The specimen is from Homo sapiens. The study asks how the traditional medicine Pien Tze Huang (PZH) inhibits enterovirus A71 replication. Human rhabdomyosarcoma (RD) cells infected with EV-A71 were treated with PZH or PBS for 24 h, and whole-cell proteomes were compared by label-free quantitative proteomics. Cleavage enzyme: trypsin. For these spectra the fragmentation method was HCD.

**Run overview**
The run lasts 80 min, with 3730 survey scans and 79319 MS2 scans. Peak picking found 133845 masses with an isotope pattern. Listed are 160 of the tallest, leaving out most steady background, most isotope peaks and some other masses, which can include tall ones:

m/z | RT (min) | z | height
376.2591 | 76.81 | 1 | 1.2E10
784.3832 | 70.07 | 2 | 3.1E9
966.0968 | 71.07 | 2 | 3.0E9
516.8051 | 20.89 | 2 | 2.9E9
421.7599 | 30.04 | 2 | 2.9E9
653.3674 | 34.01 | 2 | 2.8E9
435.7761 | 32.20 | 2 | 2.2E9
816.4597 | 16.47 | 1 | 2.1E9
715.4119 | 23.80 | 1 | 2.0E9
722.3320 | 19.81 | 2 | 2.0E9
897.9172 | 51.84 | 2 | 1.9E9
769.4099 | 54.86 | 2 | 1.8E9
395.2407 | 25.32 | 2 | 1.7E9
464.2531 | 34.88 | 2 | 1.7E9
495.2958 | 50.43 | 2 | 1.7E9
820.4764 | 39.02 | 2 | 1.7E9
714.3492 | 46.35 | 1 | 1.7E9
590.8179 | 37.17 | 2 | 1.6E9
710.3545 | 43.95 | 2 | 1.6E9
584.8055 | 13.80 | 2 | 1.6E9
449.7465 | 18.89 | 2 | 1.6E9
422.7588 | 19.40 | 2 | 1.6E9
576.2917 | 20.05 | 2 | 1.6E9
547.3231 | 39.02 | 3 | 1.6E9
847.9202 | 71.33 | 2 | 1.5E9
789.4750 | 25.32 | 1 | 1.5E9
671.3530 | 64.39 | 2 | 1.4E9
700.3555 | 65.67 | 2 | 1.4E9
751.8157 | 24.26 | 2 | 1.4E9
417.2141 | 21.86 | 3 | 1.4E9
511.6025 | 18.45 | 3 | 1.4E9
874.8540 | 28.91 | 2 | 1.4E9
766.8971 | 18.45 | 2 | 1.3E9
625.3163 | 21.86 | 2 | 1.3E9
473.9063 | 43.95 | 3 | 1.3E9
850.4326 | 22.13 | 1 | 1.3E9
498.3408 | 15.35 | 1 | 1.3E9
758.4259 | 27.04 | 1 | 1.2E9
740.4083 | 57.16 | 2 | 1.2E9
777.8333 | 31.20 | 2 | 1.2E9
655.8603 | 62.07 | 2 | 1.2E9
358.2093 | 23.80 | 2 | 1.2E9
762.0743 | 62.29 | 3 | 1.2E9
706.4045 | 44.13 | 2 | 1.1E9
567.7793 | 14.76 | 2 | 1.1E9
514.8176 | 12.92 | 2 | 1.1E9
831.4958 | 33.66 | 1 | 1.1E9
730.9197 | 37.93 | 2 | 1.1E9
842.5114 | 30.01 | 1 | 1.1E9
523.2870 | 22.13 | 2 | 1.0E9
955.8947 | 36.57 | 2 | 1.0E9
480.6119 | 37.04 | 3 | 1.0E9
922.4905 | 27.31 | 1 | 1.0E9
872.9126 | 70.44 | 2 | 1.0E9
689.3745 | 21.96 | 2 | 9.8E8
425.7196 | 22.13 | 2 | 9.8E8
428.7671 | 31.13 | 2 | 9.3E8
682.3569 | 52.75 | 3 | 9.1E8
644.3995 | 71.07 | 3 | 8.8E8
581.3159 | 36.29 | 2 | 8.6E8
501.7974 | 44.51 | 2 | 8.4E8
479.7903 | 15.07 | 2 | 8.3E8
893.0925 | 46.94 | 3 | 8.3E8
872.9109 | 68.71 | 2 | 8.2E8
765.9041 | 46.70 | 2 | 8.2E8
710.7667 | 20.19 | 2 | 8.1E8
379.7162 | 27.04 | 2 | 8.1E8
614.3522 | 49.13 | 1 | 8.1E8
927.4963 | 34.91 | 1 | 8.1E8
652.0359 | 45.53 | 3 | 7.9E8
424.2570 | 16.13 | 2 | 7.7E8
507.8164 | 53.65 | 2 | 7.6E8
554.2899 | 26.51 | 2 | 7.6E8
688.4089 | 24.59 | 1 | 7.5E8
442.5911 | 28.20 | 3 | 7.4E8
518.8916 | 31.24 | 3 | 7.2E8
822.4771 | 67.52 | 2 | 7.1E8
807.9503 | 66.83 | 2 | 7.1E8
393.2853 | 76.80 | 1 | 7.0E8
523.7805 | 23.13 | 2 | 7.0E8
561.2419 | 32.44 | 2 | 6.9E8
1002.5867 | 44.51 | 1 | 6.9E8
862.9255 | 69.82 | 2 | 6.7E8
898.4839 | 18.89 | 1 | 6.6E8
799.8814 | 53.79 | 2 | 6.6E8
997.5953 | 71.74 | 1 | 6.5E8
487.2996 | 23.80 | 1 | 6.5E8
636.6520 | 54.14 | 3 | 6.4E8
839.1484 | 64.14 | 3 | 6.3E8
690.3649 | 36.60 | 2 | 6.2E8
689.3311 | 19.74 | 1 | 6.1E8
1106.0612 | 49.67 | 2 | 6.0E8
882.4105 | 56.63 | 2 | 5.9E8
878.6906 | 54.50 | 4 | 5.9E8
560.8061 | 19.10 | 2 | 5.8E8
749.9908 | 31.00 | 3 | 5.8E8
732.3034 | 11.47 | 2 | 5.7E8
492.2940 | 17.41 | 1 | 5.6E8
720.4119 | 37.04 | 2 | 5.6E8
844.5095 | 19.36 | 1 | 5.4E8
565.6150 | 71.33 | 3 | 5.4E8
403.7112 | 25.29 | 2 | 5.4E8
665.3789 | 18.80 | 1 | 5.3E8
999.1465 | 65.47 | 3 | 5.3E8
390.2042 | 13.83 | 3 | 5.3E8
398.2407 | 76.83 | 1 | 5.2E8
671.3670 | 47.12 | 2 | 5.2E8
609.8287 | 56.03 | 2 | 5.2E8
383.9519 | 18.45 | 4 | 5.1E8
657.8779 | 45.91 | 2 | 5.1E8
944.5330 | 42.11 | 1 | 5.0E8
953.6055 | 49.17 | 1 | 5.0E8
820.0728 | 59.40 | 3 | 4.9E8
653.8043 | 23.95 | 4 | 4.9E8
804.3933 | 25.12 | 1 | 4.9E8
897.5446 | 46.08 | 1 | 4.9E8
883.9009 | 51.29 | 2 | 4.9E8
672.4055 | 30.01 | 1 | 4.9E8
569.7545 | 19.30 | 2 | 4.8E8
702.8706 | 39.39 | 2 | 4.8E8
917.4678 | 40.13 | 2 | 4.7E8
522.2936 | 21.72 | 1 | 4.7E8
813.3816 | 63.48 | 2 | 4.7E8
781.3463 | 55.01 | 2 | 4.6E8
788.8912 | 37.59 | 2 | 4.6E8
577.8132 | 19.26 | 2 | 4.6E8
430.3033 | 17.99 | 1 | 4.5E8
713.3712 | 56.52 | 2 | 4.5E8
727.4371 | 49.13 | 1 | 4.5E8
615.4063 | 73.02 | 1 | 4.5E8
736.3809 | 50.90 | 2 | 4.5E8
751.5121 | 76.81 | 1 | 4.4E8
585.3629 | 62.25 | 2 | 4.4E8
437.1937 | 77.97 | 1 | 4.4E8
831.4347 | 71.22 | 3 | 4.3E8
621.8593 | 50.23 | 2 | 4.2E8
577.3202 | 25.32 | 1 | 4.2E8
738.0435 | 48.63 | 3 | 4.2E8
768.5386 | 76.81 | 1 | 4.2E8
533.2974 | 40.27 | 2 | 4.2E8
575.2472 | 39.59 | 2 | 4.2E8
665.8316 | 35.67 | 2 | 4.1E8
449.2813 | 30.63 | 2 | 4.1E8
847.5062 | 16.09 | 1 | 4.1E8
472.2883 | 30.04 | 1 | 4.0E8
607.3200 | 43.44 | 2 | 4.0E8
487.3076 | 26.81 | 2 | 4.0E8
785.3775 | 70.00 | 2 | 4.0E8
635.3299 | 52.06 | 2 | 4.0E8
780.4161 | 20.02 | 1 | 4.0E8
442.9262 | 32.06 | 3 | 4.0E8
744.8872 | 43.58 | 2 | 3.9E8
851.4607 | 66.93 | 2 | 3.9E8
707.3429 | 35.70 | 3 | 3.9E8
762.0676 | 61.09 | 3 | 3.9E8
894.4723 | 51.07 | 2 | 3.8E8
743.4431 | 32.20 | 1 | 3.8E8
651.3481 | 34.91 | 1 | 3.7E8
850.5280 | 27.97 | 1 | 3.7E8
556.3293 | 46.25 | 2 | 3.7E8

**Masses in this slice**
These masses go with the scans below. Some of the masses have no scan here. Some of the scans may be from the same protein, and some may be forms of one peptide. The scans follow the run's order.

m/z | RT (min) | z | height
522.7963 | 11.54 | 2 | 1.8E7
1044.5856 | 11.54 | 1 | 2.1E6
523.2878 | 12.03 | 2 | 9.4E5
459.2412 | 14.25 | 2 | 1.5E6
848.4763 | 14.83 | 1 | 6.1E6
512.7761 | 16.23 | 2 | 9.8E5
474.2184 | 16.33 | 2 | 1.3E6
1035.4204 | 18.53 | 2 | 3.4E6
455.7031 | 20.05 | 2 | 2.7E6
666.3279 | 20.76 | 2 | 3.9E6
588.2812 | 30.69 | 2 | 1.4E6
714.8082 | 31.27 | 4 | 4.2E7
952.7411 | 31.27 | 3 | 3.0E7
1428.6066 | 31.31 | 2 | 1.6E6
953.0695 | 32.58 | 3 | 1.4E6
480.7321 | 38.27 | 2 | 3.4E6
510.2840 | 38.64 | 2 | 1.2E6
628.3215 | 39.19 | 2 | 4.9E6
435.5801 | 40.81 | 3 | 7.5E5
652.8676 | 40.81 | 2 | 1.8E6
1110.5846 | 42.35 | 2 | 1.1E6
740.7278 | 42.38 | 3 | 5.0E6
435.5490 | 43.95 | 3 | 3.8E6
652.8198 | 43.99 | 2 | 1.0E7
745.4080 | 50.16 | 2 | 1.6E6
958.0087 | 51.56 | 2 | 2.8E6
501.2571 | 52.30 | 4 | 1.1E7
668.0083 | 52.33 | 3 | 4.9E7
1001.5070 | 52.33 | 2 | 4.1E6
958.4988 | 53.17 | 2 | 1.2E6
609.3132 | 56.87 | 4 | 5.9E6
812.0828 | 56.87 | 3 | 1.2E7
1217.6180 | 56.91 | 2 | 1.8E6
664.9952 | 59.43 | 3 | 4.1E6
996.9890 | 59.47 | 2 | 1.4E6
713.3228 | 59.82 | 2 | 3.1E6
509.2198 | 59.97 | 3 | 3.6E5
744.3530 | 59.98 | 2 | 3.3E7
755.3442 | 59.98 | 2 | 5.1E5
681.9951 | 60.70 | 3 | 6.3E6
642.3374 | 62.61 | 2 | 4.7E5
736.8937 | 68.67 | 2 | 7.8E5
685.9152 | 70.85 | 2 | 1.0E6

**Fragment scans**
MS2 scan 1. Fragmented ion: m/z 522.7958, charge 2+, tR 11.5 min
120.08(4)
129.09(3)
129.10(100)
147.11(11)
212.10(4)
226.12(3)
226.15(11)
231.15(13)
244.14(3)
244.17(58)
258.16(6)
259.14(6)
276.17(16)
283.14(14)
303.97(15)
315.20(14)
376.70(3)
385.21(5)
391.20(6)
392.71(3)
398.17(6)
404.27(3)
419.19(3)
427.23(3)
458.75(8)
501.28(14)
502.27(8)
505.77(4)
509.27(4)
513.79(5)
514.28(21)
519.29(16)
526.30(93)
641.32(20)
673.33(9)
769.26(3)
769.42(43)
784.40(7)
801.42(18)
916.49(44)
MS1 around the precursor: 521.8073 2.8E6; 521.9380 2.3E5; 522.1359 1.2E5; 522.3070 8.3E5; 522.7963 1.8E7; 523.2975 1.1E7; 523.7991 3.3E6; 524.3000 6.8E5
Candidate: KFKDPNAPK [99%]
From: High mobility group protein B1 (HMGB1, P09429) (or a close relative)
Peak assignments:
  120.08 F immonium
  129.10 y1-18
  147.11 y1
  212.10 int(PN)
  226.15 y2-18
  244.17 y2
  258.16 b2-18
  259.14 b2-17
  276.17 b2
  283.14 int(PNA)
  315.20 y3
  385.21 y7^2+
  391.20 int(FKD)
  392.71 b7-17^2+
  398.17 int(DPNA)
  404.27 b3
  458.75 y8^2+
  501.28 b4-18
  509.27 y5-17
  513.79 precursor-18^2+
  514.28 precursor-17^2+
  519.29 b4
  526.30 y5
  641.32 y6
  769.42 y7
  784.40 b7-17
  801.42 b7
  916.49 y8

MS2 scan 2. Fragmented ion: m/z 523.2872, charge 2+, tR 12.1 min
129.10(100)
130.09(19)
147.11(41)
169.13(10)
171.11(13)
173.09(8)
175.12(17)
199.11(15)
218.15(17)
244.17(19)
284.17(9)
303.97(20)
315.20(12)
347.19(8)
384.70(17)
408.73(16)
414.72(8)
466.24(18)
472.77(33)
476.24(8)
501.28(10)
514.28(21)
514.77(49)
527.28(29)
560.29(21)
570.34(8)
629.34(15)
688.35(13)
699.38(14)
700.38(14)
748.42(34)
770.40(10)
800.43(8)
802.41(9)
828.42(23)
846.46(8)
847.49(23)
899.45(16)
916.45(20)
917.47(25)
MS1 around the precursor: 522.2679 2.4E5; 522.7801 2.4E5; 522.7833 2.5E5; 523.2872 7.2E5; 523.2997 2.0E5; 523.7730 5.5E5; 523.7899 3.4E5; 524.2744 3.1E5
Relative to scan 1, this peptide measures about 0.98 Da heavier. Shared peaks include that scan's y1, y2 and y3. Shifted by that mass: scan 1's b7 to 802.41, y5 to 527.28, y7 to 770.40, y8 to 917.47.
Candidate: KFKDPN(deam)APK [90%]
From: High mobility group protein B1 (HMGB1, P09429) (or a close relative)
Peak assignments:
  129.10 y1-18
  130.09 y1-17
  147.11 y1
  244.17 y2
  315.20 y3
  501.28 b4-18
  514.28 precursor-18^2+
  527.28 y5
  770.40 y7
  802.41 b7
  899.45 b8
  917.47 y8
Likely also present: RQVSVEEAK [z=2] - y2 218.15, y3 347.19, y4 476.24, b5 570.34, b6 699.38, b7 828.42

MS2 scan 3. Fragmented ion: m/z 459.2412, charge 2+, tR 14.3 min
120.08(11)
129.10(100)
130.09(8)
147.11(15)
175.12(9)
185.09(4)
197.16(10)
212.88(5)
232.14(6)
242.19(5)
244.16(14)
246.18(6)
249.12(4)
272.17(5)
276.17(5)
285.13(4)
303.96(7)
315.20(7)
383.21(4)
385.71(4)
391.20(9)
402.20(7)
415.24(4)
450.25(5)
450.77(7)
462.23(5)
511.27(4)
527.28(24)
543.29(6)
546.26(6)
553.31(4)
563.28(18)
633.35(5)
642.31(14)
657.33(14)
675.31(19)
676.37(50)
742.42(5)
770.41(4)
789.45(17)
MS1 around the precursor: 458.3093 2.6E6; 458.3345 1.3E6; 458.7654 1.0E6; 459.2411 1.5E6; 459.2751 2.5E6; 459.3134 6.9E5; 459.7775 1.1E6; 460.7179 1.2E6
Compared with scan 2, this peptide measures about 128.09 Da lighter. Recurring here: that scan's y1, y2, y3, y5 and y7.
Candidate: FKDPN(deam)APK [95%]
From: High mobility group protein B1 (HMGB1, P09429) (or a close relative)
Peak assignments:
  120.08 F immonium
  129.10 y1-18
  130.09 y1-17
  147.11 y1
  244.16 y2
  276.17 b2
  315.20 y3
  385.71 y7^2+
  391.20 b3
  527.28 y5
  642.31 y6
  770.41 y7

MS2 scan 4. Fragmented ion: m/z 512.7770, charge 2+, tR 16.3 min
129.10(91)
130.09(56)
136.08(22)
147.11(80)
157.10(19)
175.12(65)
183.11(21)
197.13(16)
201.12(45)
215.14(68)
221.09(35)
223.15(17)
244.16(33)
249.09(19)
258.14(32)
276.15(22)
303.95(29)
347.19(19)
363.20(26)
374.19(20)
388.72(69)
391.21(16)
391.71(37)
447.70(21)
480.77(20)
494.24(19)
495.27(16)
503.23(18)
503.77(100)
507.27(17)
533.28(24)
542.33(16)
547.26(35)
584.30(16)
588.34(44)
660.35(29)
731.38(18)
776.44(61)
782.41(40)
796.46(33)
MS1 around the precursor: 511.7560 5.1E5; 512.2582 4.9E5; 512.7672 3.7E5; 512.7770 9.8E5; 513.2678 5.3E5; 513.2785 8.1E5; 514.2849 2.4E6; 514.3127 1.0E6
Candidate: ELGHGALAEK [99%]
From: Polyribonucleotide nucleotidyltransferase 1, mitochondrial (PNPT1, Q8TCS8)
Peak assignments:
  129.10 y1-18
  130.09 y1-17
  147.11 y1
  215.14 a2
  258.14 y2-18
  276.15 y2
  347.19 y3
  363.20 y7^2+
  391.71 y8^2+
  503.77 precursor-18^2+
  547.26 b6-18
  588.34 y6
  660.35 b7-18
  731.38 b8-18
  782.41 y8

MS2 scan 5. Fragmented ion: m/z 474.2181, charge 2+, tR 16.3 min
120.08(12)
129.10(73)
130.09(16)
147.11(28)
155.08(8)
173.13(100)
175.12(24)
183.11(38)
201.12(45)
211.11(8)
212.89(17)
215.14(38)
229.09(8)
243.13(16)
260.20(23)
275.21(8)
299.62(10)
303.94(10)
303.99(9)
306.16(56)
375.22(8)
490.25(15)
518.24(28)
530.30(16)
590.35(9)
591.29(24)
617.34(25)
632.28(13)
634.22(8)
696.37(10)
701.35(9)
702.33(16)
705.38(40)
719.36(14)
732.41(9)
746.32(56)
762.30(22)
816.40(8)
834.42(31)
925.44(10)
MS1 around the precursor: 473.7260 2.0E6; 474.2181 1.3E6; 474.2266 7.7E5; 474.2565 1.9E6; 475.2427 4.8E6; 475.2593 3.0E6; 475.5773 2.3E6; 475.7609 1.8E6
Candidate: GKFEDMAK, carrying a sodium ion in place of a proton (+21.982 Da) at an undetermined site [40%]
From: High mobility group protein B1 (HMGB1, P09429) (or a close relative), if the peptide is right
Peak assignments:
  120.08 F immonium
  129.10 y1-18
  130.09 y1-17
  147.11 y1
  201.12 y2-17
  762.30 y6

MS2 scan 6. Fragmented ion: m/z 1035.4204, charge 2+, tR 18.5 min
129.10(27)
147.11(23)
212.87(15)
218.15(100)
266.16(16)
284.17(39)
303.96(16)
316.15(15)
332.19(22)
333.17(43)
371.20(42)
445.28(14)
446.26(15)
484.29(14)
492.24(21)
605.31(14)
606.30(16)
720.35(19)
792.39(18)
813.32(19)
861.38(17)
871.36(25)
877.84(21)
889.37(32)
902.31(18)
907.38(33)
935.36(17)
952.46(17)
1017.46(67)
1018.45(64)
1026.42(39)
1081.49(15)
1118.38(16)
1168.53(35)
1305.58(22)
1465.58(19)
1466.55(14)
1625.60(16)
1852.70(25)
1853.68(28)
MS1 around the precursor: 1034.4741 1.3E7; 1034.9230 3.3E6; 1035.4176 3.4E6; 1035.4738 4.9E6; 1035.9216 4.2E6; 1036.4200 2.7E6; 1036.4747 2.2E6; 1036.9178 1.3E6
Candidate: SLDEC(cam)C(cam)HSESSTAC(cam)LN(deam)AK [85%]
From: Vitamin D-binding protein (GC, Q3MHN5, Bos taurus), a common contaminant
Peak assignments:
  129.10 y1-18
  147.11 y1
  218.15 y2
  316.15 b3
  333.17 y3
  446.26 y4
  813.32 y14^2+
  877.84 y15^2+
  902.31 b7
  935.36 y16^2+
  952.46 y9
  1026.42 precursor-18^2+
  1081.49 y10
  1118.38 b9
  1168.53 y11
  1305.58 y12
  1465.58 y13
  1852.70 b16

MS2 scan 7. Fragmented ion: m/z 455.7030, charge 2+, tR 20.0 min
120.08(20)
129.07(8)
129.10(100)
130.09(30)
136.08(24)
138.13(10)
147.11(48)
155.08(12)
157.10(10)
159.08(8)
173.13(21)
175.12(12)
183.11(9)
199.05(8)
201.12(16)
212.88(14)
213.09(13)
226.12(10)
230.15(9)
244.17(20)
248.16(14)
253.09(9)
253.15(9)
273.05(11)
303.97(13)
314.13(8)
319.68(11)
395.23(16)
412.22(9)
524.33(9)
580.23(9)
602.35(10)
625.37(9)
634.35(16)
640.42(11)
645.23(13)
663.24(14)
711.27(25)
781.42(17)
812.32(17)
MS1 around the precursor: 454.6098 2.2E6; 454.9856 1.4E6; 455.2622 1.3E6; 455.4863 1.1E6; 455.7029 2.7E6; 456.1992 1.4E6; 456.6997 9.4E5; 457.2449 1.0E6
Candidate: C(pyrocam)EDKFTK [70%]
From: Eukaryotic translation initiation factor 2 subunit 1 (EIF2S1, P05198) (or a close relative), if the peptide is right
Peak assignments:
  120.08 F immonium
  129.10 y1-18
  130.09 y1-17
  147.11 y1
  230.15 y2-18
  248.16 y2
  273.05 b2
  319.68 y5^2+
  395.23 y3
  645.23 b5-18
  663.24 b5

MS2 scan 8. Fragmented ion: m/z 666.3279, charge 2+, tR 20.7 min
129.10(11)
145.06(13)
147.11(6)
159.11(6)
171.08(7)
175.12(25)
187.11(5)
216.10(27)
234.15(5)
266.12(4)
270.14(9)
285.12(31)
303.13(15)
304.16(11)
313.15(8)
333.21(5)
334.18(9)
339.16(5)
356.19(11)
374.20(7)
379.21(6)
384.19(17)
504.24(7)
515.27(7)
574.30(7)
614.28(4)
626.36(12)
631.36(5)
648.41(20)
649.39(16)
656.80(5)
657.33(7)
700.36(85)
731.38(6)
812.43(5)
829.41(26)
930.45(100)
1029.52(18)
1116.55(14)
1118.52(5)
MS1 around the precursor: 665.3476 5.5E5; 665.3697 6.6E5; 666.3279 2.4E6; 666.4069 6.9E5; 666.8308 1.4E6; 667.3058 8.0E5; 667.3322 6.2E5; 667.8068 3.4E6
Candidate: SGASVTEPVAEER [99%]
From: Tumor necrosis factor receptor superfamily member 8 (TNFRSF8, P28908)
Peak assignments:
  145.06 b2
  159.11 int(SV-28)
  175.12 y1
  187.11 int(SV)
  216.10 b3
  285.12 b4-18
  303.13 b4
  304.16 y2
  384.19 b5-18
  504.24 y4
  614.28 b7-18
  657.33 precursor-18^2+
  700.36 y6
  829.41 y7
  930.45 y8
  1029.52 y9
  1116.55 y10

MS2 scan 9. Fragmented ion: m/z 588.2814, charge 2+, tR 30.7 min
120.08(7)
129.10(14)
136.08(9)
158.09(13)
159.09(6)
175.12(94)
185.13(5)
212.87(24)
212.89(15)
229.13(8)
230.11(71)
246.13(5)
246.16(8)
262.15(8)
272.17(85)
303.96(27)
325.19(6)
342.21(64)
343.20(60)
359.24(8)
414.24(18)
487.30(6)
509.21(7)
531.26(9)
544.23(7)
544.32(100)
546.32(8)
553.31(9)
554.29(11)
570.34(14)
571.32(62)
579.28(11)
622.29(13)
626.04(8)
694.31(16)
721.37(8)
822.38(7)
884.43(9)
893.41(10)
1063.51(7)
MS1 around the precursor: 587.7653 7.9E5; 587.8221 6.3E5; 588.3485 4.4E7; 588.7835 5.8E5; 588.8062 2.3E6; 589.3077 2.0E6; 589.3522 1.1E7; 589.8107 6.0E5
Candidate: QYYVLC(cam)SSR [90%]
From: ATP-dependent RNA helicase DDX19A (DDX19A, Q9NUU7) (or a close relative)
Peak assignments:
  136.08 Y immonium
  158.09 y1-17
  175.12 y1
  262.15 y2
  509.21 y4
  579.28 precursor-18^2+
  622.29 y5
  721.37 y6
  884.43 y7

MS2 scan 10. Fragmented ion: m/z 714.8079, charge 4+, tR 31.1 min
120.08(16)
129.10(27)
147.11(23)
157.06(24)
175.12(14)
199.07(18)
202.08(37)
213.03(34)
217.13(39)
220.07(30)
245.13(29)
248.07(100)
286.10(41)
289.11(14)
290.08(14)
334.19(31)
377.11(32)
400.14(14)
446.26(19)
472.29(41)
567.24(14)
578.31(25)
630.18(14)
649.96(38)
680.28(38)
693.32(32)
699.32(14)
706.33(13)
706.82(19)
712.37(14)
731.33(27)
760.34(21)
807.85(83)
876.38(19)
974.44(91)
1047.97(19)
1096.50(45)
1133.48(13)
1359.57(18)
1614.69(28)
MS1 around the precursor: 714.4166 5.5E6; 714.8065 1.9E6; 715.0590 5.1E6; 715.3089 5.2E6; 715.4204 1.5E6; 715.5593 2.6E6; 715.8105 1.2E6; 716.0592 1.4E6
Candidate: SC(cam)ESNSPFPVHPGTPEC(cam)C(cam)THEGLEK [99%]
From: Vitamin D-binding protein (GC, Q3MHN5, Bos taurus), a common contaminant
Peak assignments:
  120.08 F immonium
  129.10 y1-18
  147.11 y1
  202.08 int(SN)
  217.13 int(PF-28)
  220.07 a2
  245.13 int(PF)
  248.07 b2
  289.11 int(SNS)
  290.08 int(C(cam)E)
  334.19 int(PVH)
  377.11 b3
  446.26 y4
  567.24 y9^2+
  578.31 int(PFPVH)
  649.96 y17^3+
  680.28 y11^2+
  712.37 y6
  731.33 y19^3+
  760.34 y20^3+
  807.85 y14^2+
  876.38 y15^2+
  974.44 y17^2+
  1047.97 y18^2+
  1096.50 y19^2+
  1133.48 y9
  1359.57 y11
  1614.69 y14

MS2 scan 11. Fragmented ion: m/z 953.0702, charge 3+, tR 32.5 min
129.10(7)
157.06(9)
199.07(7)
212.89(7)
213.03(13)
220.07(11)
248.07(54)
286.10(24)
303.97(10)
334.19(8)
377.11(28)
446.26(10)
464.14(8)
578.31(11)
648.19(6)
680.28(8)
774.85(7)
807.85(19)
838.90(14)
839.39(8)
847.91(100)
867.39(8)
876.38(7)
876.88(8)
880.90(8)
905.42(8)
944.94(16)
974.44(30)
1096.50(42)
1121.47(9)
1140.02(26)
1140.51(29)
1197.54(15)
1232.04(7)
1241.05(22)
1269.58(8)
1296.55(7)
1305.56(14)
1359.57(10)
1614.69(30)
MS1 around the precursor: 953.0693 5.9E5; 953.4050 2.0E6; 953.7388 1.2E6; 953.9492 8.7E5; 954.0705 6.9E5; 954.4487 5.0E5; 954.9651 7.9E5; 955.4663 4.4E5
Against scan 10, this peptide measures about 0.99 Da heavier. The peaks in common include that scan's y4, y11, y11^2+, y14, y14^2+, y15^2+, y17^2+ and y19^2+.
Candidate: SC(cam)ESN(deam)SPFPVHPGTPEC(cam)C(cam)THEGLEK [85%]
From: Vitamin D-binding protein (GC, Q3MHN5, Bos taurus), a common contaminant
Peak assignments:
  129.10 y1-18
  220.07 a2
  248.07 b2
  334.19 int(PVH)
  377.11 b3
  446.26 y4
  464.14 b4
  578.31 int(PFPVH)
  648.19 b6-18
  680.28 y11^2+
  807.85 y14^2+
  876.38 y15^2+
  876.88 y15^2+ M+1
  974.44 y17^2+
  1096.50 y19^2+
  1140.02 y20^2+
  1197.54 y21^2+
  1232.04 y22-18^2+
  1241.05 y22^2+
  1296.55 y23-18^2+
  1305.56 y23^2+
  1359.57 y11
  1614.69 y14

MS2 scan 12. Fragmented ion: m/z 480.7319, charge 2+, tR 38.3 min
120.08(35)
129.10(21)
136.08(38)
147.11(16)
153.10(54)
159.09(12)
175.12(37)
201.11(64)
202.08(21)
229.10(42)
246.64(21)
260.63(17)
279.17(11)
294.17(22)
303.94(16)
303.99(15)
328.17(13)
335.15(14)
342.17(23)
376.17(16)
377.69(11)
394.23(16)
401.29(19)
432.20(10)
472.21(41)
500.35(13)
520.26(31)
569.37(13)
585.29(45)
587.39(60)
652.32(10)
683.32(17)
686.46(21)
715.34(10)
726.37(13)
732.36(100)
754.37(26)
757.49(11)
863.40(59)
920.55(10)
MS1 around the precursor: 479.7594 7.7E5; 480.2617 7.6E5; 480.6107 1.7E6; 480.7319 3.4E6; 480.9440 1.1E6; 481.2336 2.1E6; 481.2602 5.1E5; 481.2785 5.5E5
Candidate: PMFLHC(cam)R [99%]
From: Deoxyribonuclease TATDN1 (TATDN1, Q6P1N9)
Peak assignments:
  120.08 F immonium
  175.12 y1
  201.11 a2
  229.10 b2
  335.15 y2
  376.17 b3
  432.20 y6^2+
  472.21 y3
  585.29 y4
  715.34 y5-17
  732.36 y5
  863.40 y6

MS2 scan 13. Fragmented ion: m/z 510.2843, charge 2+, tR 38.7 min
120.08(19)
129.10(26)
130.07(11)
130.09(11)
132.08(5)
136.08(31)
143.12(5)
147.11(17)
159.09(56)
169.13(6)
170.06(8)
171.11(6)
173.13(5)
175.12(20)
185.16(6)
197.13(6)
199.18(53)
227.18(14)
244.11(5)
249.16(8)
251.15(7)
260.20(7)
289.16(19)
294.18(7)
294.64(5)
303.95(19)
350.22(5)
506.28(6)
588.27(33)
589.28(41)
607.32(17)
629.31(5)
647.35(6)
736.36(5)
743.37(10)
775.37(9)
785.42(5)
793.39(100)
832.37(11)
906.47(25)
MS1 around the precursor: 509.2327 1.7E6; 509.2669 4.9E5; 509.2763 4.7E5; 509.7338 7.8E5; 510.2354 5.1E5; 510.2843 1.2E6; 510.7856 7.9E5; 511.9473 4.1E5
Candidate: ILGETSLMR [99%]
From: Serine/threonine-protein kinase Chk2 (CHEK2, O96017)
Peak assignments:
  175.12 y1
  199.18 a2
  227.18 b2
  506.28 y4
  607.32 y5
  736.36 y6
  775.37 y7-18
  793.39 y7
  906.47 y8

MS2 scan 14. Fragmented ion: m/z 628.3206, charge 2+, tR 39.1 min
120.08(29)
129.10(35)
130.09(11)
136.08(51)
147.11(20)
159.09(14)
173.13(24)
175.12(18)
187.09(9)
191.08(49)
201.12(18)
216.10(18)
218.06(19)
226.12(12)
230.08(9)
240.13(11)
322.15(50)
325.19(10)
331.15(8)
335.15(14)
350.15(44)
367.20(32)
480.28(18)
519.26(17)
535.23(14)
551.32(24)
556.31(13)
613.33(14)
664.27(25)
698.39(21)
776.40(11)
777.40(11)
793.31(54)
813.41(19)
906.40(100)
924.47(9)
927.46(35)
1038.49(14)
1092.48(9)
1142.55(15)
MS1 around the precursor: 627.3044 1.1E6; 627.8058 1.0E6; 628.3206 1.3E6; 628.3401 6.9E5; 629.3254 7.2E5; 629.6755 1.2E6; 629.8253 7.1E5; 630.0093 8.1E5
Candidate: LSQNN(deam)FALGYK [98%]
From: Non-selective voltage-gated ion channel VDAC3 (VDAC3, Q9Y277)
Peak assignments:
  120.08 F immonium
  129.10 y1-18
  130.09 y1-17
  136.08 Y immonium
  147.11 y1
  173.13 a2
  201.12 b2
  367.20 y3
  480.28 y4
  551.32 y5
  698.39 y6
  813.41 y7
  927.46 y8
  1038.49 y9-17
  1142.55 y10

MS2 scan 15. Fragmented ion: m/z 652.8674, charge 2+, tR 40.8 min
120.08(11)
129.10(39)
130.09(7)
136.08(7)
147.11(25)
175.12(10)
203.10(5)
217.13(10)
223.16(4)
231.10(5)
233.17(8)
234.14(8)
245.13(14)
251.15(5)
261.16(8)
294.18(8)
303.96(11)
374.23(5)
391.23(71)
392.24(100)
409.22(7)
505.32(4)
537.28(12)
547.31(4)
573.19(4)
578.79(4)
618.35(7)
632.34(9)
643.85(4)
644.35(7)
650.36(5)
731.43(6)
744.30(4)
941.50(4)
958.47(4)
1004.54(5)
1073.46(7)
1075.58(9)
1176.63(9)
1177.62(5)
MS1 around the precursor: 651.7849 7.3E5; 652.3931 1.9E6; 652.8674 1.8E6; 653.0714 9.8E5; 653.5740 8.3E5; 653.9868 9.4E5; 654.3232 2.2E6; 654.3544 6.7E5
Candidate: KTASWLAAELSK [99%]
From: ATP-dependent RNA helicase DDX19A (DDX19A, Q9NUU7) (or a close relative)
Peak assignments:
  129.10 y1-18
  130.09 y1-17
  147.11 y1
  234.14 y2
  547.31 y5
  618.35 y6
  644.35 precursor-17^2+
  731.43 y7
  1004.54 y9
  1075.58 y10
  1176.63 y11

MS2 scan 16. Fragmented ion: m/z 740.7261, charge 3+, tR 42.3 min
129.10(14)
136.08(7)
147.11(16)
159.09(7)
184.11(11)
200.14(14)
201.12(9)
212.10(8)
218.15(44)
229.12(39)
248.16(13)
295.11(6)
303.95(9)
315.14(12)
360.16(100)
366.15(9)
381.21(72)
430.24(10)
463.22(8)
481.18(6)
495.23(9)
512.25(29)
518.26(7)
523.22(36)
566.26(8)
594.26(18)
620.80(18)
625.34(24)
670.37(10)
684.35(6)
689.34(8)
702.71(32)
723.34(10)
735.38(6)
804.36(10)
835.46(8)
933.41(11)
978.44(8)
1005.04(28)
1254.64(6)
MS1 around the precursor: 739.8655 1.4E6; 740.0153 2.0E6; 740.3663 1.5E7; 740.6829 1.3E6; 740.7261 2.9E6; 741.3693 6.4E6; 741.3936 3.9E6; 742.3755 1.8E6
Candidate: NPPNQSSNERPPSLLVIETK [60%]
From: U2 snRNP-associated SURP motif-containing protein (U2SURP, O15042), if the peptide is right
Peak assignments:
  129.10 y1-18
  147.11 y1
  184.11 a2
  212.10 b2
  248.16 y2
  702.71 y19^3+
  835.46 y15^2+
  1005.04 y18^2+
Likely also present: SPWSNKYDPPLEDGAMPSAR [z=3] - y4 430.24, y7 689.34, y8 804.36, y9 933.41, b8 978.44

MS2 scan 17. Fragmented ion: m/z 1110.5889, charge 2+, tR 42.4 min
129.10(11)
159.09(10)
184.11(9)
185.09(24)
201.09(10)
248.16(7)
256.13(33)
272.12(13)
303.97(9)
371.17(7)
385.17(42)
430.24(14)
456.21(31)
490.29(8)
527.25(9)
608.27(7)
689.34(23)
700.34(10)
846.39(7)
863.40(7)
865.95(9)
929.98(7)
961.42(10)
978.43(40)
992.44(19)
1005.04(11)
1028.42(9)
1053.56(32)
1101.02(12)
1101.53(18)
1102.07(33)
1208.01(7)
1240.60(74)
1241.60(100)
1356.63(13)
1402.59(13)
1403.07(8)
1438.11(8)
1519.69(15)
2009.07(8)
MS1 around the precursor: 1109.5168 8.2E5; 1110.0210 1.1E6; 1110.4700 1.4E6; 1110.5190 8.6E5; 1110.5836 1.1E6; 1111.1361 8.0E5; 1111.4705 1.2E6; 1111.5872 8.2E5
Candidate: NPPNQSSNERPPSLLVIETK [60%]
From: U2 snRNP-associated SURP motif-containing protein (U2SURP, O15042), if the peptide is right
Peak assignments:
  129.10 y1-18
  184.11 a2
  248.16 y2
  490.29 y4
  865.95 b16^2+
  1005.04 y18^2+
  1053.56 y19^2+
  1102.07 precursor-17^2+
  2009.07 y18

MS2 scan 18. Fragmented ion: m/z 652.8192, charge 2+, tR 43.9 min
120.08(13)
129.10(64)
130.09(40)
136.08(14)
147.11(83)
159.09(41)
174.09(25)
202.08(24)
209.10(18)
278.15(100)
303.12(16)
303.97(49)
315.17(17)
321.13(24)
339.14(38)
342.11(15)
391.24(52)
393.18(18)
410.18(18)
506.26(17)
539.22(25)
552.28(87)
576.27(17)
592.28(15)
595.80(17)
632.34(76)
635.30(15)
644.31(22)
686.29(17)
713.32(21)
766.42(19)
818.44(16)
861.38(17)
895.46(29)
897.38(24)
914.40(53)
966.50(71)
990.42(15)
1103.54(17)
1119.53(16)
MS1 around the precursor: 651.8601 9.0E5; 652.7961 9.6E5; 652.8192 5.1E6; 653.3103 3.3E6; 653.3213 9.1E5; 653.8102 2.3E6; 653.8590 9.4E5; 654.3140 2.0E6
Candidate: NSHAEFLDIMK [99%]
From: Deoxyribonuclease TATDN1 (TATDN1, Q6P1N9)
Peak assignments:
  120.08 F immonium
  129.10 y1-18
  130.09 y1-17
  147.11 y1
  174.09 a2
  202.08 b2
  209.10 int(HA)
  278.15 y2
  321.13 b3-18
  339.14 b3
  391.24 y3
  410.18 b4
  506.26 y4
  539.22 b5
  552.28 y9^2+
  595.80 y10^2+
  644.31 precursor-17^2+
  686.29 b6
  766.42 y6
  895.46 y7
  897.38 b8-17
  914.40 b8
  966.50 y8

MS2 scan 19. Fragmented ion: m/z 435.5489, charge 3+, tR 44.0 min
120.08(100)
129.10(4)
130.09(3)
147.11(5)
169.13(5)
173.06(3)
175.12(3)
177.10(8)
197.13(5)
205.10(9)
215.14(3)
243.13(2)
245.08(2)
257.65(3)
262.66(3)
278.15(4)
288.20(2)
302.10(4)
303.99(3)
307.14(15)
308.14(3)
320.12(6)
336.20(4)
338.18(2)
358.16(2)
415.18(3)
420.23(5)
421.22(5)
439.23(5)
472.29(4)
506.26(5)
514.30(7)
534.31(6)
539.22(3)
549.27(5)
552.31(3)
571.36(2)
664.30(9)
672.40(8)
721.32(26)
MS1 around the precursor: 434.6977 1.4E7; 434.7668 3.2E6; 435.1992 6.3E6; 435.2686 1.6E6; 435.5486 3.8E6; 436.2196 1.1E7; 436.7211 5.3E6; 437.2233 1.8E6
Same neutral mass as scan 18, in a different charge state and at about the same time. Shared peaks include that scan's b5, y1, y2 and y4.
Candidate: NSHAEFLDIMK [90%]
From: Deoxyribonuclease TATDN1 (TATDN1, Q6P1N9)
Peak assignments:
  120.08 F immonium
  129.10 y1-18
  130.09 y1-17
  147.11 y1
  278.15 y2
  439.23 y7-18^2+
  506.26 y4
  539.22 b5

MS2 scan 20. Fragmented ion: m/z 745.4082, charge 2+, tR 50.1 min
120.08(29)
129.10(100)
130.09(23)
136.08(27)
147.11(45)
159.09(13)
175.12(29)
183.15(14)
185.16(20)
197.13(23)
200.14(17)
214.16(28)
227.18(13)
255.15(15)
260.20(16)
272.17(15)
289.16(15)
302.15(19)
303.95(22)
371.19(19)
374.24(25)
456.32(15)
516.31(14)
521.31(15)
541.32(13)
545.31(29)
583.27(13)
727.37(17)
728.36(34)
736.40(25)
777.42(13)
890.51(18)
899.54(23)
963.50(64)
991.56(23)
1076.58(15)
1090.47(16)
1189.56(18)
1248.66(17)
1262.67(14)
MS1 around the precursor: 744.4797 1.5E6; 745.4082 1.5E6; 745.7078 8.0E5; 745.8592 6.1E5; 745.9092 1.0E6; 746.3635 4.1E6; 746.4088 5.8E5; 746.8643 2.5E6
Candidate: QLEQTLQQFNIK [99%]
From: Arfaptin-2 (ARFIP2, P53365)
Peak assignments:
  120.08 F immonium
  129.10 y1-18
  130.09 y1-17
  147.11 y1
  214.16 a2
  260.20 y2
  371.19 b3
  374.24 y3
  521.31 y4
  583.27 b5-17
  736.40 precursor-18^2+
  777.42 y6
  890.51 y7
  991.56 y8
  1248.66 y10

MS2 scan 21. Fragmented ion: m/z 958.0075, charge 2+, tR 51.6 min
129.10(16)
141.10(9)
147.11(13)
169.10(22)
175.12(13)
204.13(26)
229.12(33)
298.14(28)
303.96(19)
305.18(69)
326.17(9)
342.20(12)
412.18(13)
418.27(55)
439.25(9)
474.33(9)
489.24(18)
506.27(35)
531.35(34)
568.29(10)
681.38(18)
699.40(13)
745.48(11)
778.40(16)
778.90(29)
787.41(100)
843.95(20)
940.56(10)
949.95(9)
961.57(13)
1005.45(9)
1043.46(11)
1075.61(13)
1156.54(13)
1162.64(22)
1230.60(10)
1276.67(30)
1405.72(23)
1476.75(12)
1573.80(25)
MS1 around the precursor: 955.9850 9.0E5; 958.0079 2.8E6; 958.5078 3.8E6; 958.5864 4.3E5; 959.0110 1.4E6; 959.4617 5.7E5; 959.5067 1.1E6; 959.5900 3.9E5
Candidate: IDLPAENSNSETIIITGK [99%]
From: Vigilin (HDLBP, Q00341)
Peak assignments:
  129.10 y1-18
  141.10 int(PA-28)
  147.11 y1
  169.10 int(PA)
  204.13 y2
  229.12 b2
  298.14 int(PAE)
  305.18 y3
  326.17 int(DLP)
  342.20 b3
  412.18 int(PAEN)
  418.27 y4
  439.25 b4
  531.35 y5
  745.48 y7
  778.40 y15-18^2+
  778.90 y15-17^2+
  787.41 y15^2+
  843.95 y16^2+
  1075.61 y10
  1162.64 y11
  1276.67 y12
  1405.72 y13
  1476.75 y14
  1573.80 y15

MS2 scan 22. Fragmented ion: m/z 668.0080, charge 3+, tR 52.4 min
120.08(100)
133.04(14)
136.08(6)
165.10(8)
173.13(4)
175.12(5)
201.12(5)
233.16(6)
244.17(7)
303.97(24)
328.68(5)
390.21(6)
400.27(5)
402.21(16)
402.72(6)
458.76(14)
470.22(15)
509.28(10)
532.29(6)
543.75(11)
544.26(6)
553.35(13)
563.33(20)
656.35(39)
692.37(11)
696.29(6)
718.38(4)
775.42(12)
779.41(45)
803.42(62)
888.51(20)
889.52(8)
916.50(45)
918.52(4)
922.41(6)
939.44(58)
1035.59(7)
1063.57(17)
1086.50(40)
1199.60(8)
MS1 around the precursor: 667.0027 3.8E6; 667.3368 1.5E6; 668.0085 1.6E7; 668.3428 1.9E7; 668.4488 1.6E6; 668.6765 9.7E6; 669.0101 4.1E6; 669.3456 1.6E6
Candidate: RPPSAFFLFC(cam)SEYRPK [99%]
From: High mobility group protein B1 (HMGB1, P09429)
Peak assignments:
  120.08 F immonium
  133.04 C(cam) immonium
  136.08 Y immonium
  244.17 y2
  328.68 b6^2+
  390.21 y6^2+
  400.27 y3
  402.21 b7^2+
  458.76 b8^2+
  470.22 y7^2+
  509.28 b5
  532.29 b9^2+
  543.75 y8^2+
  563.33 y4
  656.35 b6
  692.37 y5
  779.41 y6
  803.42 b7
  888.51 a8
  916.50 b8
  922.41 y7-17
  939.44 y7
  1063.57 b9
  1086.50 y8

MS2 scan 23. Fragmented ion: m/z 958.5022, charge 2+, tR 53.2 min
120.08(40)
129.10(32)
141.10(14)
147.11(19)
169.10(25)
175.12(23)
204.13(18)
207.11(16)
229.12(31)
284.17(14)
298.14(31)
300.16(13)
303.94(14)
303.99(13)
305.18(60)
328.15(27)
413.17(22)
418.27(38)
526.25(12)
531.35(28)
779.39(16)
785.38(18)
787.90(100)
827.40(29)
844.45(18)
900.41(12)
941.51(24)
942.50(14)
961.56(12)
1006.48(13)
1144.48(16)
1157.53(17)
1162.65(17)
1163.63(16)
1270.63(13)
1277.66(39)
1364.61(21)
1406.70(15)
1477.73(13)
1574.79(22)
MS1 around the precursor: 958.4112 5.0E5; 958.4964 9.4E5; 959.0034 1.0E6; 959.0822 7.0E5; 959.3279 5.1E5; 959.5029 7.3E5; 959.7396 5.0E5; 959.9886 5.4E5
Against scan 21, the neutral mass is about 0.99 Da heavier. Shared peaks include that scan's b2, y1, y2, y3, y4 and y5. Shifted by that mass, divided by the ion's charge: scan 21's y12 to 1277.66, y13 to 1406.70, y14 to 1477.73, y15 to 1574.79, y15^2+ to 787.90.
Candidate: IDLPAEN(deam)SNSETIIITGK [55%] / IDLPAENSN(deam)SETIIITGK [45%]
The site of the modification is ambiguous.
From: Vigilin (HDLBP, Q00341)
Peak assignments under the best match:
  129.10 y1-18
  141.10 int(PA-28)
  147.11 y1
  169.10 int(PA)
  204.13 y2
  229.12 b2
  298.14 int(PAE)
  305.18 y3
  413.17 int(PAEN(deam))
  418.27 y4
  531.35 y5
  779.39 y15-17^2+
  787.90 y15^2+
  961.56 y9
  1277.66 y12
  1406.70 y13
  1477.73 y14
  1574.79 y15

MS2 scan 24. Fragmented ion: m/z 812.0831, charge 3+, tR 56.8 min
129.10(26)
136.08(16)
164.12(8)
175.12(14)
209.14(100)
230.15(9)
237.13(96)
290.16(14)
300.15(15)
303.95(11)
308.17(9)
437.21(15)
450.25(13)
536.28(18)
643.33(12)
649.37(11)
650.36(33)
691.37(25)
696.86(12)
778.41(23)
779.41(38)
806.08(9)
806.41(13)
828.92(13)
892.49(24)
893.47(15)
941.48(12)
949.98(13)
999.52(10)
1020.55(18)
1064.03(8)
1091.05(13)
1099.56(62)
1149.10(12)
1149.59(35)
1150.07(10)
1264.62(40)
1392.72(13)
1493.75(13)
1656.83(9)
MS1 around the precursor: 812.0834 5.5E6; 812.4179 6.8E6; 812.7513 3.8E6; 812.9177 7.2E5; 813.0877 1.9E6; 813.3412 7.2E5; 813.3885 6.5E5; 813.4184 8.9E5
Candidate: HVAEVLEYTKDEQLESLFQR [99%]
From: Eukaryotic translation initiation factor 2 subunit 1 (EIF2S1, P05198)
Peak assignments:
  136.08 Y immonium
  175.12 y1
  209.14 a2
  230.15 int(TK)
  237.13 b2
  290.16 b3-18
  300.15 int(VAE)
  308.17 b3
  437.21 b4
  450.25 y3
  536.28 b5
  643.33 b11^2+
  649.37 b6
  650.36 y5
  696.86 y11^2+
  778.41 b7
  779.41 y6
  806.08 precursor-18^3+
  806.41 precursor-17^3+
  828.92 y13^2+
  892.49 y7
  941.48 b8
  949.98 y15^2+
  999.52 y16^2+
  1020.55 y8
  1064.03 y17^2+
  1091.05 y18-17^2+
  1099.56 y18^2+
  1149.10 y19^2+
  1149.59 y9
  1264.62 y10
  1392.72 y11
  1493.75 y12
  1656.83 y13

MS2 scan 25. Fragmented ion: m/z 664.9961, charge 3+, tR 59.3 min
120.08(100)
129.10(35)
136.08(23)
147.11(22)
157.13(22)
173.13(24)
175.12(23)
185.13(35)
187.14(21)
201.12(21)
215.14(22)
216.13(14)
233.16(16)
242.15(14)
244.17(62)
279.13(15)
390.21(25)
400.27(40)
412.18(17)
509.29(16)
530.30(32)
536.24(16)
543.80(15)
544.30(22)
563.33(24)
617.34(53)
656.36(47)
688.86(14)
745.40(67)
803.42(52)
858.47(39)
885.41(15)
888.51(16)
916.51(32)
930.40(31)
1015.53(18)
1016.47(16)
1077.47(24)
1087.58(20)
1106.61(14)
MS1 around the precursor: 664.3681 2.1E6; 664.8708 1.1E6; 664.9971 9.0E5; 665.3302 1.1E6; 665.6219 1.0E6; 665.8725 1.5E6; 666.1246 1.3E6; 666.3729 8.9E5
Compared with scan 22, this peptide measures about 9.04 Da lighter. Shared peaks include scan 22's b5, b6, b7, b8, y2, y3, y4 and y6^2+. Shifted by that mass: that scan's y7 to 930.40, y8 to 1077.47.
Candidate: RPPSAFFLFC(triox)SEYRPK [90%]
From: High mobility group protein B1 (HMGB1, P09429)
Peak assignments:
  120.08 F immonium
  129.10 y1-18
  136.08 Y immonium
  147.11 y1
  244.17 y2
  390.21 y6^2+
  400.27 y3
  509.29 b5
  536.24 int(SEYR)
  563.33 y4
  656.36 b6
  803.42 b7
  888.51 a8
  916.51 b8
  930.40 y7
  1077.47 y8

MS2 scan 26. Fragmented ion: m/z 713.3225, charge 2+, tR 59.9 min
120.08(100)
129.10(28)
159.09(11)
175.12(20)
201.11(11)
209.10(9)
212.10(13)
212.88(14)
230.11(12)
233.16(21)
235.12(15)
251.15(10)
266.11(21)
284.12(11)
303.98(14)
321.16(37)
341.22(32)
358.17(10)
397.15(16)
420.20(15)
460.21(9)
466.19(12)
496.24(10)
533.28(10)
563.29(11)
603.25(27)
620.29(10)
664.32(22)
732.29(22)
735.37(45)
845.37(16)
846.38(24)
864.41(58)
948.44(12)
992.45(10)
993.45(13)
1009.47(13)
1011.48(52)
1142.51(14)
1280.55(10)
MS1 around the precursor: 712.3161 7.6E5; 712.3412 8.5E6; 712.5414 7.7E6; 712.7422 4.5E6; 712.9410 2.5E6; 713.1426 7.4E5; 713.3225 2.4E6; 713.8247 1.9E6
Candidate: EGPMFEAMIMNR [99%]
From: U2 snRNP-associated SURP motif-containing protein (U2SURP, O15042)
Peak assignments:
  120.08 F immonium
  175.12 y1
  266.11 b3-18
  284.12 b3
  397.15 b4-18
  420.20 y3
  533.28 y4
  620.29 y10^2+
  664.32 y5
  735.37 y6
  864.41 y7
  993.45 y8-18
  1011.48 y8
  1142.51 y9

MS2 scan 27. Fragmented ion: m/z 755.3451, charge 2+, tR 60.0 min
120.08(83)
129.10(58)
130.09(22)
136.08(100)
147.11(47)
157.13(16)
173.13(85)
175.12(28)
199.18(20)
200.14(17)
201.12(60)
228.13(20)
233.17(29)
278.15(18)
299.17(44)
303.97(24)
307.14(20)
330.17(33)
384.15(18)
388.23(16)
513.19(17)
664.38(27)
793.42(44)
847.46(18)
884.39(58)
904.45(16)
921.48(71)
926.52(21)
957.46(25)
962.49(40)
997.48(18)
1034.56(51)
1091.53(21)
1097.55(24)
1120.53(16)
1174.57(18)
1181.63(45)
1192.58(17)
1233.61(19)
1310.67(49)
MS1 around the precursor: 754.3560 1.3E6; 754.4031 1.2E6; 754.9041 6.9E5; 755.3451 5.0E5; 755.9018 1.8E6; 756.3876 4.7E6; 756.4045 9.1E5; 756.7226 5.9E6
Candidate: YGYEIPVDMLC(cam)K with a sodium ion in place of a proton (+21.982 Da); the site is not settled [40%]
From: Proteasome subunit alpha type-6 (PSMA6, P60900), if the peptide is right
Peak assignments:
  129.10 y1-18
  130.09 y1-17
  136.08 Y immonium
  147.11 y1
  307.14 y2
  384.15 b3
  513.19 b4
  884.39 y7
  997.48 y8

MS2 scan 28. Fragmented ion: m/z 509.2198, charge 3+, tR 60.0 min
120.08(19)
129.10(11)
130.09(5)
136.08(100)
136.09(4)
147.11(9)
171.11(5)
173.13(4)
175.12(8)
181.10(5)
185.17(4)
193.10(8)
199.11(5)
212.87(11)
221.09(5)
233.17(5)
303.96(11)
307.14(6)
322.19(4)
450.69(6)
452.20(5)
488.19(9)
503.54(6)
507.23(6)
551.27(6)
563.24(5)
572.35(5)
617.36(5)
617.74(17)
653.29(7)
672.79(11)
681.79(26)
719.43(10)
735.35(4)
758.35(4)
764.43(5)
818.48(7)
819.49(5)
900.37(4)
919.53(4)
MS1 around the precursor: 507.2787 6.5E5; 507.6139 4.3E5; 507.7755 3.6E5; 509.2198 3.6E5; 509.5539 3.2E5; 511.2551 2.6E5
Candidate: YGYEIPVDMLC(cam)K with a calcium ion in place of two protons (+37.947 Da) (unlocalised) [90%]
From: Proteasome subunit alpha type-6 (PSMA6, P60900)
Peak assignments:
  129.10 y1-18
  130.09 y1-17
  136.08 Y immonium
  147.11 y1
  193.10 a2
  221.09 b2
  307.14 y2
  450.69 y7^2+
  503.54 precursor-17^3+
  507.23 y8^2+
  551.27 y4
  563.24 y9-17^2+
  653.29 y10^2+
  672.79 y11-18^2+
  681.79 y11^2+
  900.37 y7

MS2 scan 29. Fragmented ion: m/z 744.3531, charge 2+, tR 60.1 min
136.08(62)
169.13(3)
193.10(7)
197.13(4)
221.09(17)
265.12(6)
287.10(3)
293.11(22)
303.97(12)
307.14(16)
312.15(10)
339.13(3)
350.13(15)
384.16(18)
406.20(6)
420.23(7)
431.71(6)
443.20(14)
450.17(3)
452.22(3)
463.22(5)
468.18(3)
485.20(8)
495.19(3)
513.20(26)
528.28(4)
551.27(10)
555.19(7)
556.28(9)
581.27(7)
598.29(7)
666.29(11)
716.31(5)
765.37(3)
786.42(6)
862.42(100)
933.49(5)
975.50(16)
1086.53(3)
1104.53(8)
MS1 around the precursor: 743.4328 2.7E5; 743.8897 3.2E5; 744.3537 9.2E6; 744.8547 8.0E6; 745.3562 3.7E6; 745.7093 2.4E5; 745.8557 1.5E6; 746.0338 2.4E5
Relative to scan 28, the neutral mass is about 37.95 Da lighter. Shared peaks include scan 28's b2, y2 and y4. Shifted by that mass, divided by the ion's charge: scan 28's y7 to 862.42, y7^2+ to 431.71.
Candidate: YGYEIPVDMLC(cam)K [99%]
From: Proteasome subunit alpha type-6 (PSMA6, P60900)
Peak assignments:
  136.08 Y immonium
  169.13 int(PV-28)
  193.10 a2
  197.13 int(PV)
  221.09 b2
  265.12 int(YE-28)
  293.11 int(YE)
  307.14 y2
  312.15 int(PVD)
  350.13 int(GYE)
  384.16 b3
  406.20 int(YEI)
  420.23 y3
  431.71 y7^2+
  443.20 int(PVDM)
  463.22 int(GYEI)
  485.20 a4
  495.19 b4-18
  513.20 b4
  551.27 y4
  556.28 int(PVDML)
  666.29 y5
  716.31 int(PVDMLC(cam))
  765.37 y6
  862.42 y7
  975.50 y8
  1086.53 y9-18
  1104.53 y9

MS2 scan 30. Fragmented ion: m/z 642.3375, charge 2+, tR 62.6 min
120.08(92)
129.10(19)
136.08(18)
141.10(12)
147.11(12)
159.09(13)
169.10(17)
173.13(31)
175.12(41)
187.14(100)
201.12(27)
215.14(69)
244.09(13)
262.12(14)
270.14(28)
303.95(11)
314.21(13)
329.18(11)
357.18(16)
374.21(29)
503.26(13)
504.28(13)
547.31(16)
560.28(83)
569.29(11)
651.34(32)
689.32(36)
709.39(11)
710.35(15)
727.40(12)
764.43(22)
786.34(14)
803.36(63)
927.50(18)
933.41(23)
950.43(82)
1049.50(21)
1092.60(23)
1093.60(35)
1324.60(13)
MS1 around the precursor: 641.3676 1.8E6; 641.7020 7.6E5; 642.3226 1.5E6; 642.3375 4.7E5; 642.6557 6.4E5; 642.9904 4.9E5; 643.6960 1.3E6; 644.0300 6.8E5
Candidate: LDQYIFELSR [99%]
From: Vitamin D-binding protein (GC, Q3MHN5, Bos taurus), a common contaminant
Peak assignments:
  120.08 F immonium
  136.08 Y immonium
  175.12 y1
  201.12 a2
  329.18 a3
  357.18 b3
  504.28 y4
  651.34 y5
  764.43 y6
  927.50 y7

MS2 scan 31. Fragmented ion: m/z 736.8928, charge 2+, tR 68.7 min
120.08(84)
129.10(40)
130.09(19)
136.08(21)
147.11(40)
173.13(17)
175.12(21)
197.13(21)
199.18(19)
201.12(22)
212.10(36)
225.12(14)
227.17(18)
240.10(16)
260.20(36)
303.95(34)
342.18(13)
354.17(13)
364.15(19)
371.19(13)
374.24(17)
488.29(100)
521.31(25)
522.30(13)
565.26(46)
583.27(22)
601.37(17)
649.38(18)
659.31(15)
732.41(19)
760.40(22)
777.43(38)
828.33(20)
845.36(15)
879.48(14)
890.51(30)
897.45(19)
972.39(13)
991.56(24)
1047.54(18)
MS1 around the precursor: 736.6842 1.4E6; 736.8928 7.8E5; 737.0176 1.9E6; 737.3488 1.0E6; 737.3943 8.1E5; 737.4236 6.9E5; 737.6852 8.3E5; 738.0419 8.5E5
Compared with scan 20, the neutral mass is about 17.03 Da lighter. The peaks in common include scan 20's y1, y2, y3, y4, y6, y7 and y8. Shifted by that mass: scan 20's b3 to 354.17.
Candidate: (pyro)-QLEQTLQQFNIK [99%]
From: Arfaptin-2 (ARFIP2, P53365)
Peak assignments:
  120.08 F immonium
  129.10 y1-18
  130.09 y1-17
  147.11 y1
  197.13 a2
  225.12 b2
  260.20 y2
  354.17 b3
  371.19 int(LEQ)
  374.24 y3
  521.31 y4
  565.26 b5-18
  583.27 b5
  760.40 y6-17
  777.43 y6
  890.51 y7
  991.56 y8

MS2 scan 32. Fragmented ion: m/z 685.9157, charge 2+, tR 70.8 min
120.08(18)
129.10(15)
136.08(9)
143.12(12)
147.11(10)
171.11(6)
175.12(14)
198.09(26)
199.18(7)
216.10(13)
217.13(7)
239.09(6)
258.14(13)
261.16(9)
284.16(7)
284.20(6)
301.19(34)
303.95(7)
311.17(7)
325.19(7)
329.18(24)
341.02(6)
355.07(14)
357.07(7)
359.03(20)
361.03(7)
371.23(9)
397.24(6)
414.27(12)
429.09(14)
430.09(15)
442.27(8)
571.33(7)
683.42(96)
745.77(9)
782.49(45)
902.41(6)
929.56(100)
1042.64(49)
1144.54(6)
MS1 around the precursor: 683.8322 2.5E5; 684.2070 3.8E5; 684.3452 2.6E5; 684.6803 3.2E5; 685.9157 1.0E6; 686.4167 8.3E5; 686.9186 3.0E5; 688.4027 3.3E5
Candidate: ASGLLFVPNILAR [99%]
From: Endonuclease G, mitochondrial (ENDOG, Q14249)
Peak assignments:
  120.08 F immonium
  143.12 int(GL-28)
  171.11 int(GL)
  175.12 y1
  198.09 b3-18
  216.10 b3
  258.14 int(SGL)
  261.16 int(LF)
  284.20 int(GLL)
  301.19 a4
  311.17 b4-18
  325.19 int(PNI)
  329.18 b4
  371.23 int(SGLL)
  442.27 b5
  683.42 y6
  782.49 y7
  929.56 y8
  1042.64 y9

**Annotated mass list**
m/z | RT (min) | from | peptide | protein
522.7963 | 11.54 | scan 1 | KFKDPNAPK | HMGB1 (or a close relative)
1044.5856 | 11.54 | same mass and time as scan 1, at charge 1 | KFKDPNAPK | HMGB1 (or a close relative)
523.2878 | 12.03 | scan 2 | KFKDPN(deam)APK | HMGB1 (or a close relative)
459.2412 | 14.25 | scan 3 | FKDPN(deam)APK | HMGB1 (or a close relative)
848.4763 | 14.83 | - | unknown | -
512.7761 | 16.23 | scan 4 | ELGHGALAEK | PNPT1
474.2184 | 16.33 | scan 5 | GKFEDMAK plus a sodium ion in place of a proton (+21.982 Da), site not determined (only a guess) | HMGB1 (or a close relative), if the peptide is right
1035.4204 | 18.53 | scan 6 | SLDEC(cam)C(cam)HSESSTAC(cam)LN(deam)AK | GC of Bos taurus, a contaminant
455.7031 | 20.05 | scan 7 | C(pyrocam)EDKFTK (uncertain) | EIF2S1 (or a close relative), if the peptide is right
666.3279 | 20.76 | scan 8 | SGASVTEPVAEER | TNFRSF8
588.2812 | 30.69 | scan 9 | QYYVLC(cam)SSR | DDX19A (or a close relative)
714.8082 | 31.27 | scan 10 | SC(cam)ESNSPFPVHPGTPEC(cam)C(cam)THEGLEK | GC of Bos taurus, a contaminant
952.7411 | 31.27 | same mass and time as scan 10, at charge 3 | SC(cam)ESNSPFPVHPGTPEC(cam)C(cam)THEGLEK | GC of Bos taurus, a contaminant
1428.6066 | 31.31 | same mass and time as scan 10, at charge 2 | SC(cam)ESNSPFPVHPGTPEC(cam)C(cam)THEGLEK | GC of Bos taurus, a contaminant
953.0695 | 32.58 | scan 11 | SC(cam)ESN(deam)SPFPVHPGTPEC(cam)C(cam)THEGLEK | GC of Bos taurus, a contaminant
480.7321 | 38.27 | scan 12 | PMFLHC(cam)R | TATDN1
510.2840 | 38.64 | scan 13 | ILGETSLMR | CHEK2
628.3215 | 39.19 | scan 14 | LSQNN(deam)FALGYK | VDAC3
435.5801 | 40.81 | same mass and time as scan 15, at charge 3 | KTASWLAAELSK | DDX19A (or a close relative)
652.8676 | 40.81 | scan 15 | KTASWLAAELSK | DDX19A (or a close relative)
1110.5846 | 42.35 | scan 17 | NPPNQSSNERPPSLLVIETK (uncertain) | U2SURP, if the peptide is right
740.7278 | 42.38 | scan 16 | NPPNQSSNERPPSLLVIETK (uncertain) | U2SURP, if the peptide is right
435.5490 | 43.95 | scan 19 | NSHAEFLDIMK | TATDN1
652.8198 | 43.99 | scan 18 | NSHAEFLDIMK | TATDN1
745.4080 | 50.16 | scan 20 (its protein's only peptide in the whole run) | QLEQTLQQFNIK | ARFIP2 (rests on one peptide)
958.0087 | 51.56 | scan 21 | IDLPAENSNSETIIITGK | HDLBP
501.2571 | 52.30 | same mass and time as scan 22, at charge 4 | RPPSAFFLFC(cam)SEYRPK | HMGB1
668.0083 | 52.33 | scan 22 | RPPSAFFLFC(cam)SEYRPK | HMGB1
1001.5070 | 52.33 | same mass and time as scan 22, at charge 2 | RPPSAFFLFC(cam)SEYRPK | HMGB1
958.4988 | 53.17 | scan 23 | IDLPAEN(deam)SNSETIIITGK (site uncertain) | HDLBP
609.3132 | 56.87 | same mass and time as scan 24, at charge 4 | HVAEVLEYTKDEQLESLFQR | EIF2S1
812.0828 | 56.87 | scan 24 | HVAEVLEYTKDEQLESLFQR | EIF2S1
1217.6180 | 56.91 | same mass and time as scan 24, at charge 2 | HVAEVLEYTKDEQLESLFQR | EIF2S1
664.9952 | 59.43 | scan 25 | RPPSAFFLFC(triox)SEYRPK | HMGB1
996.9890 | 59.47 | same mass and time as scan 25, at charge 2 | RPPSAFFLFC(triox)SEYRPK | HMGB1
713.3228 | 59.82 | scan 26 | EGPMFEAMIMNR | U2SURP
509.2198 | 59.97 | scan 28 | YGYEIPVDMLC(cam)K and a calcium ion in place of two protons (+37.947 Da), position not fixed by the fragments | PSMA6
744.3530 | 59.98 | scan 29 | YGYEIPVDMLC(cam)K | PSMA6
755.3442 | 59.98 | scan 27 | YGYEIPVDMLC(cam)K with a sodium ion in place of a proton (+21.982 Da) (unlocalised) (only a guess) | PSMA6, if the peptide is right
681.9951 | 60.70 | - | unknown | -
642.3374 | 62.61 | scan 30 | LDQYIFELSR | GC of Bos taurus, a contaminant
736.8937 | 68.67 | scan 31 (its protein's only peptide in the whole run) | (pyro)-QLEQTLQQFNIK | ARFIP2 (rests on one peptide)
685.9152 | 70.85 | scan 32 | ASGLLFVPNILAR | ENDOG

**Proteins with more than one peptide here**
- Scans 1, 2, 3, 22 and 25: 3 peptides of High mobility group protein B1 (HMGB1, P09429). These scans cover residues 88-112 of its 215 residues. 2 of the peptides could also come from a close relative. Scan 5 may belong here too.
- Scans 6, 10, 11 and 30: 3 peptides of Vitamin D-binding protein (GC, Q3MHN5, Bos taurus), a common contaminant. These scans cover residues 95-119, 342-351 and 370-387 of its 474 residues.
- Scans 9 and 15: 2 peptides of ATP-dependent RNA helicase DDX19A (DDX19A, Q9NUU7). These scans cover residues 308-316 and 343-354 of its 478 residues. Each could also come from a close relative.
- Scans 12, 18 and 19: 2 peptides of Deoxyribonuclease TATDN1 (TATDN1, Q6P1N9). These scans cover residues 145-162 of its 297 residues.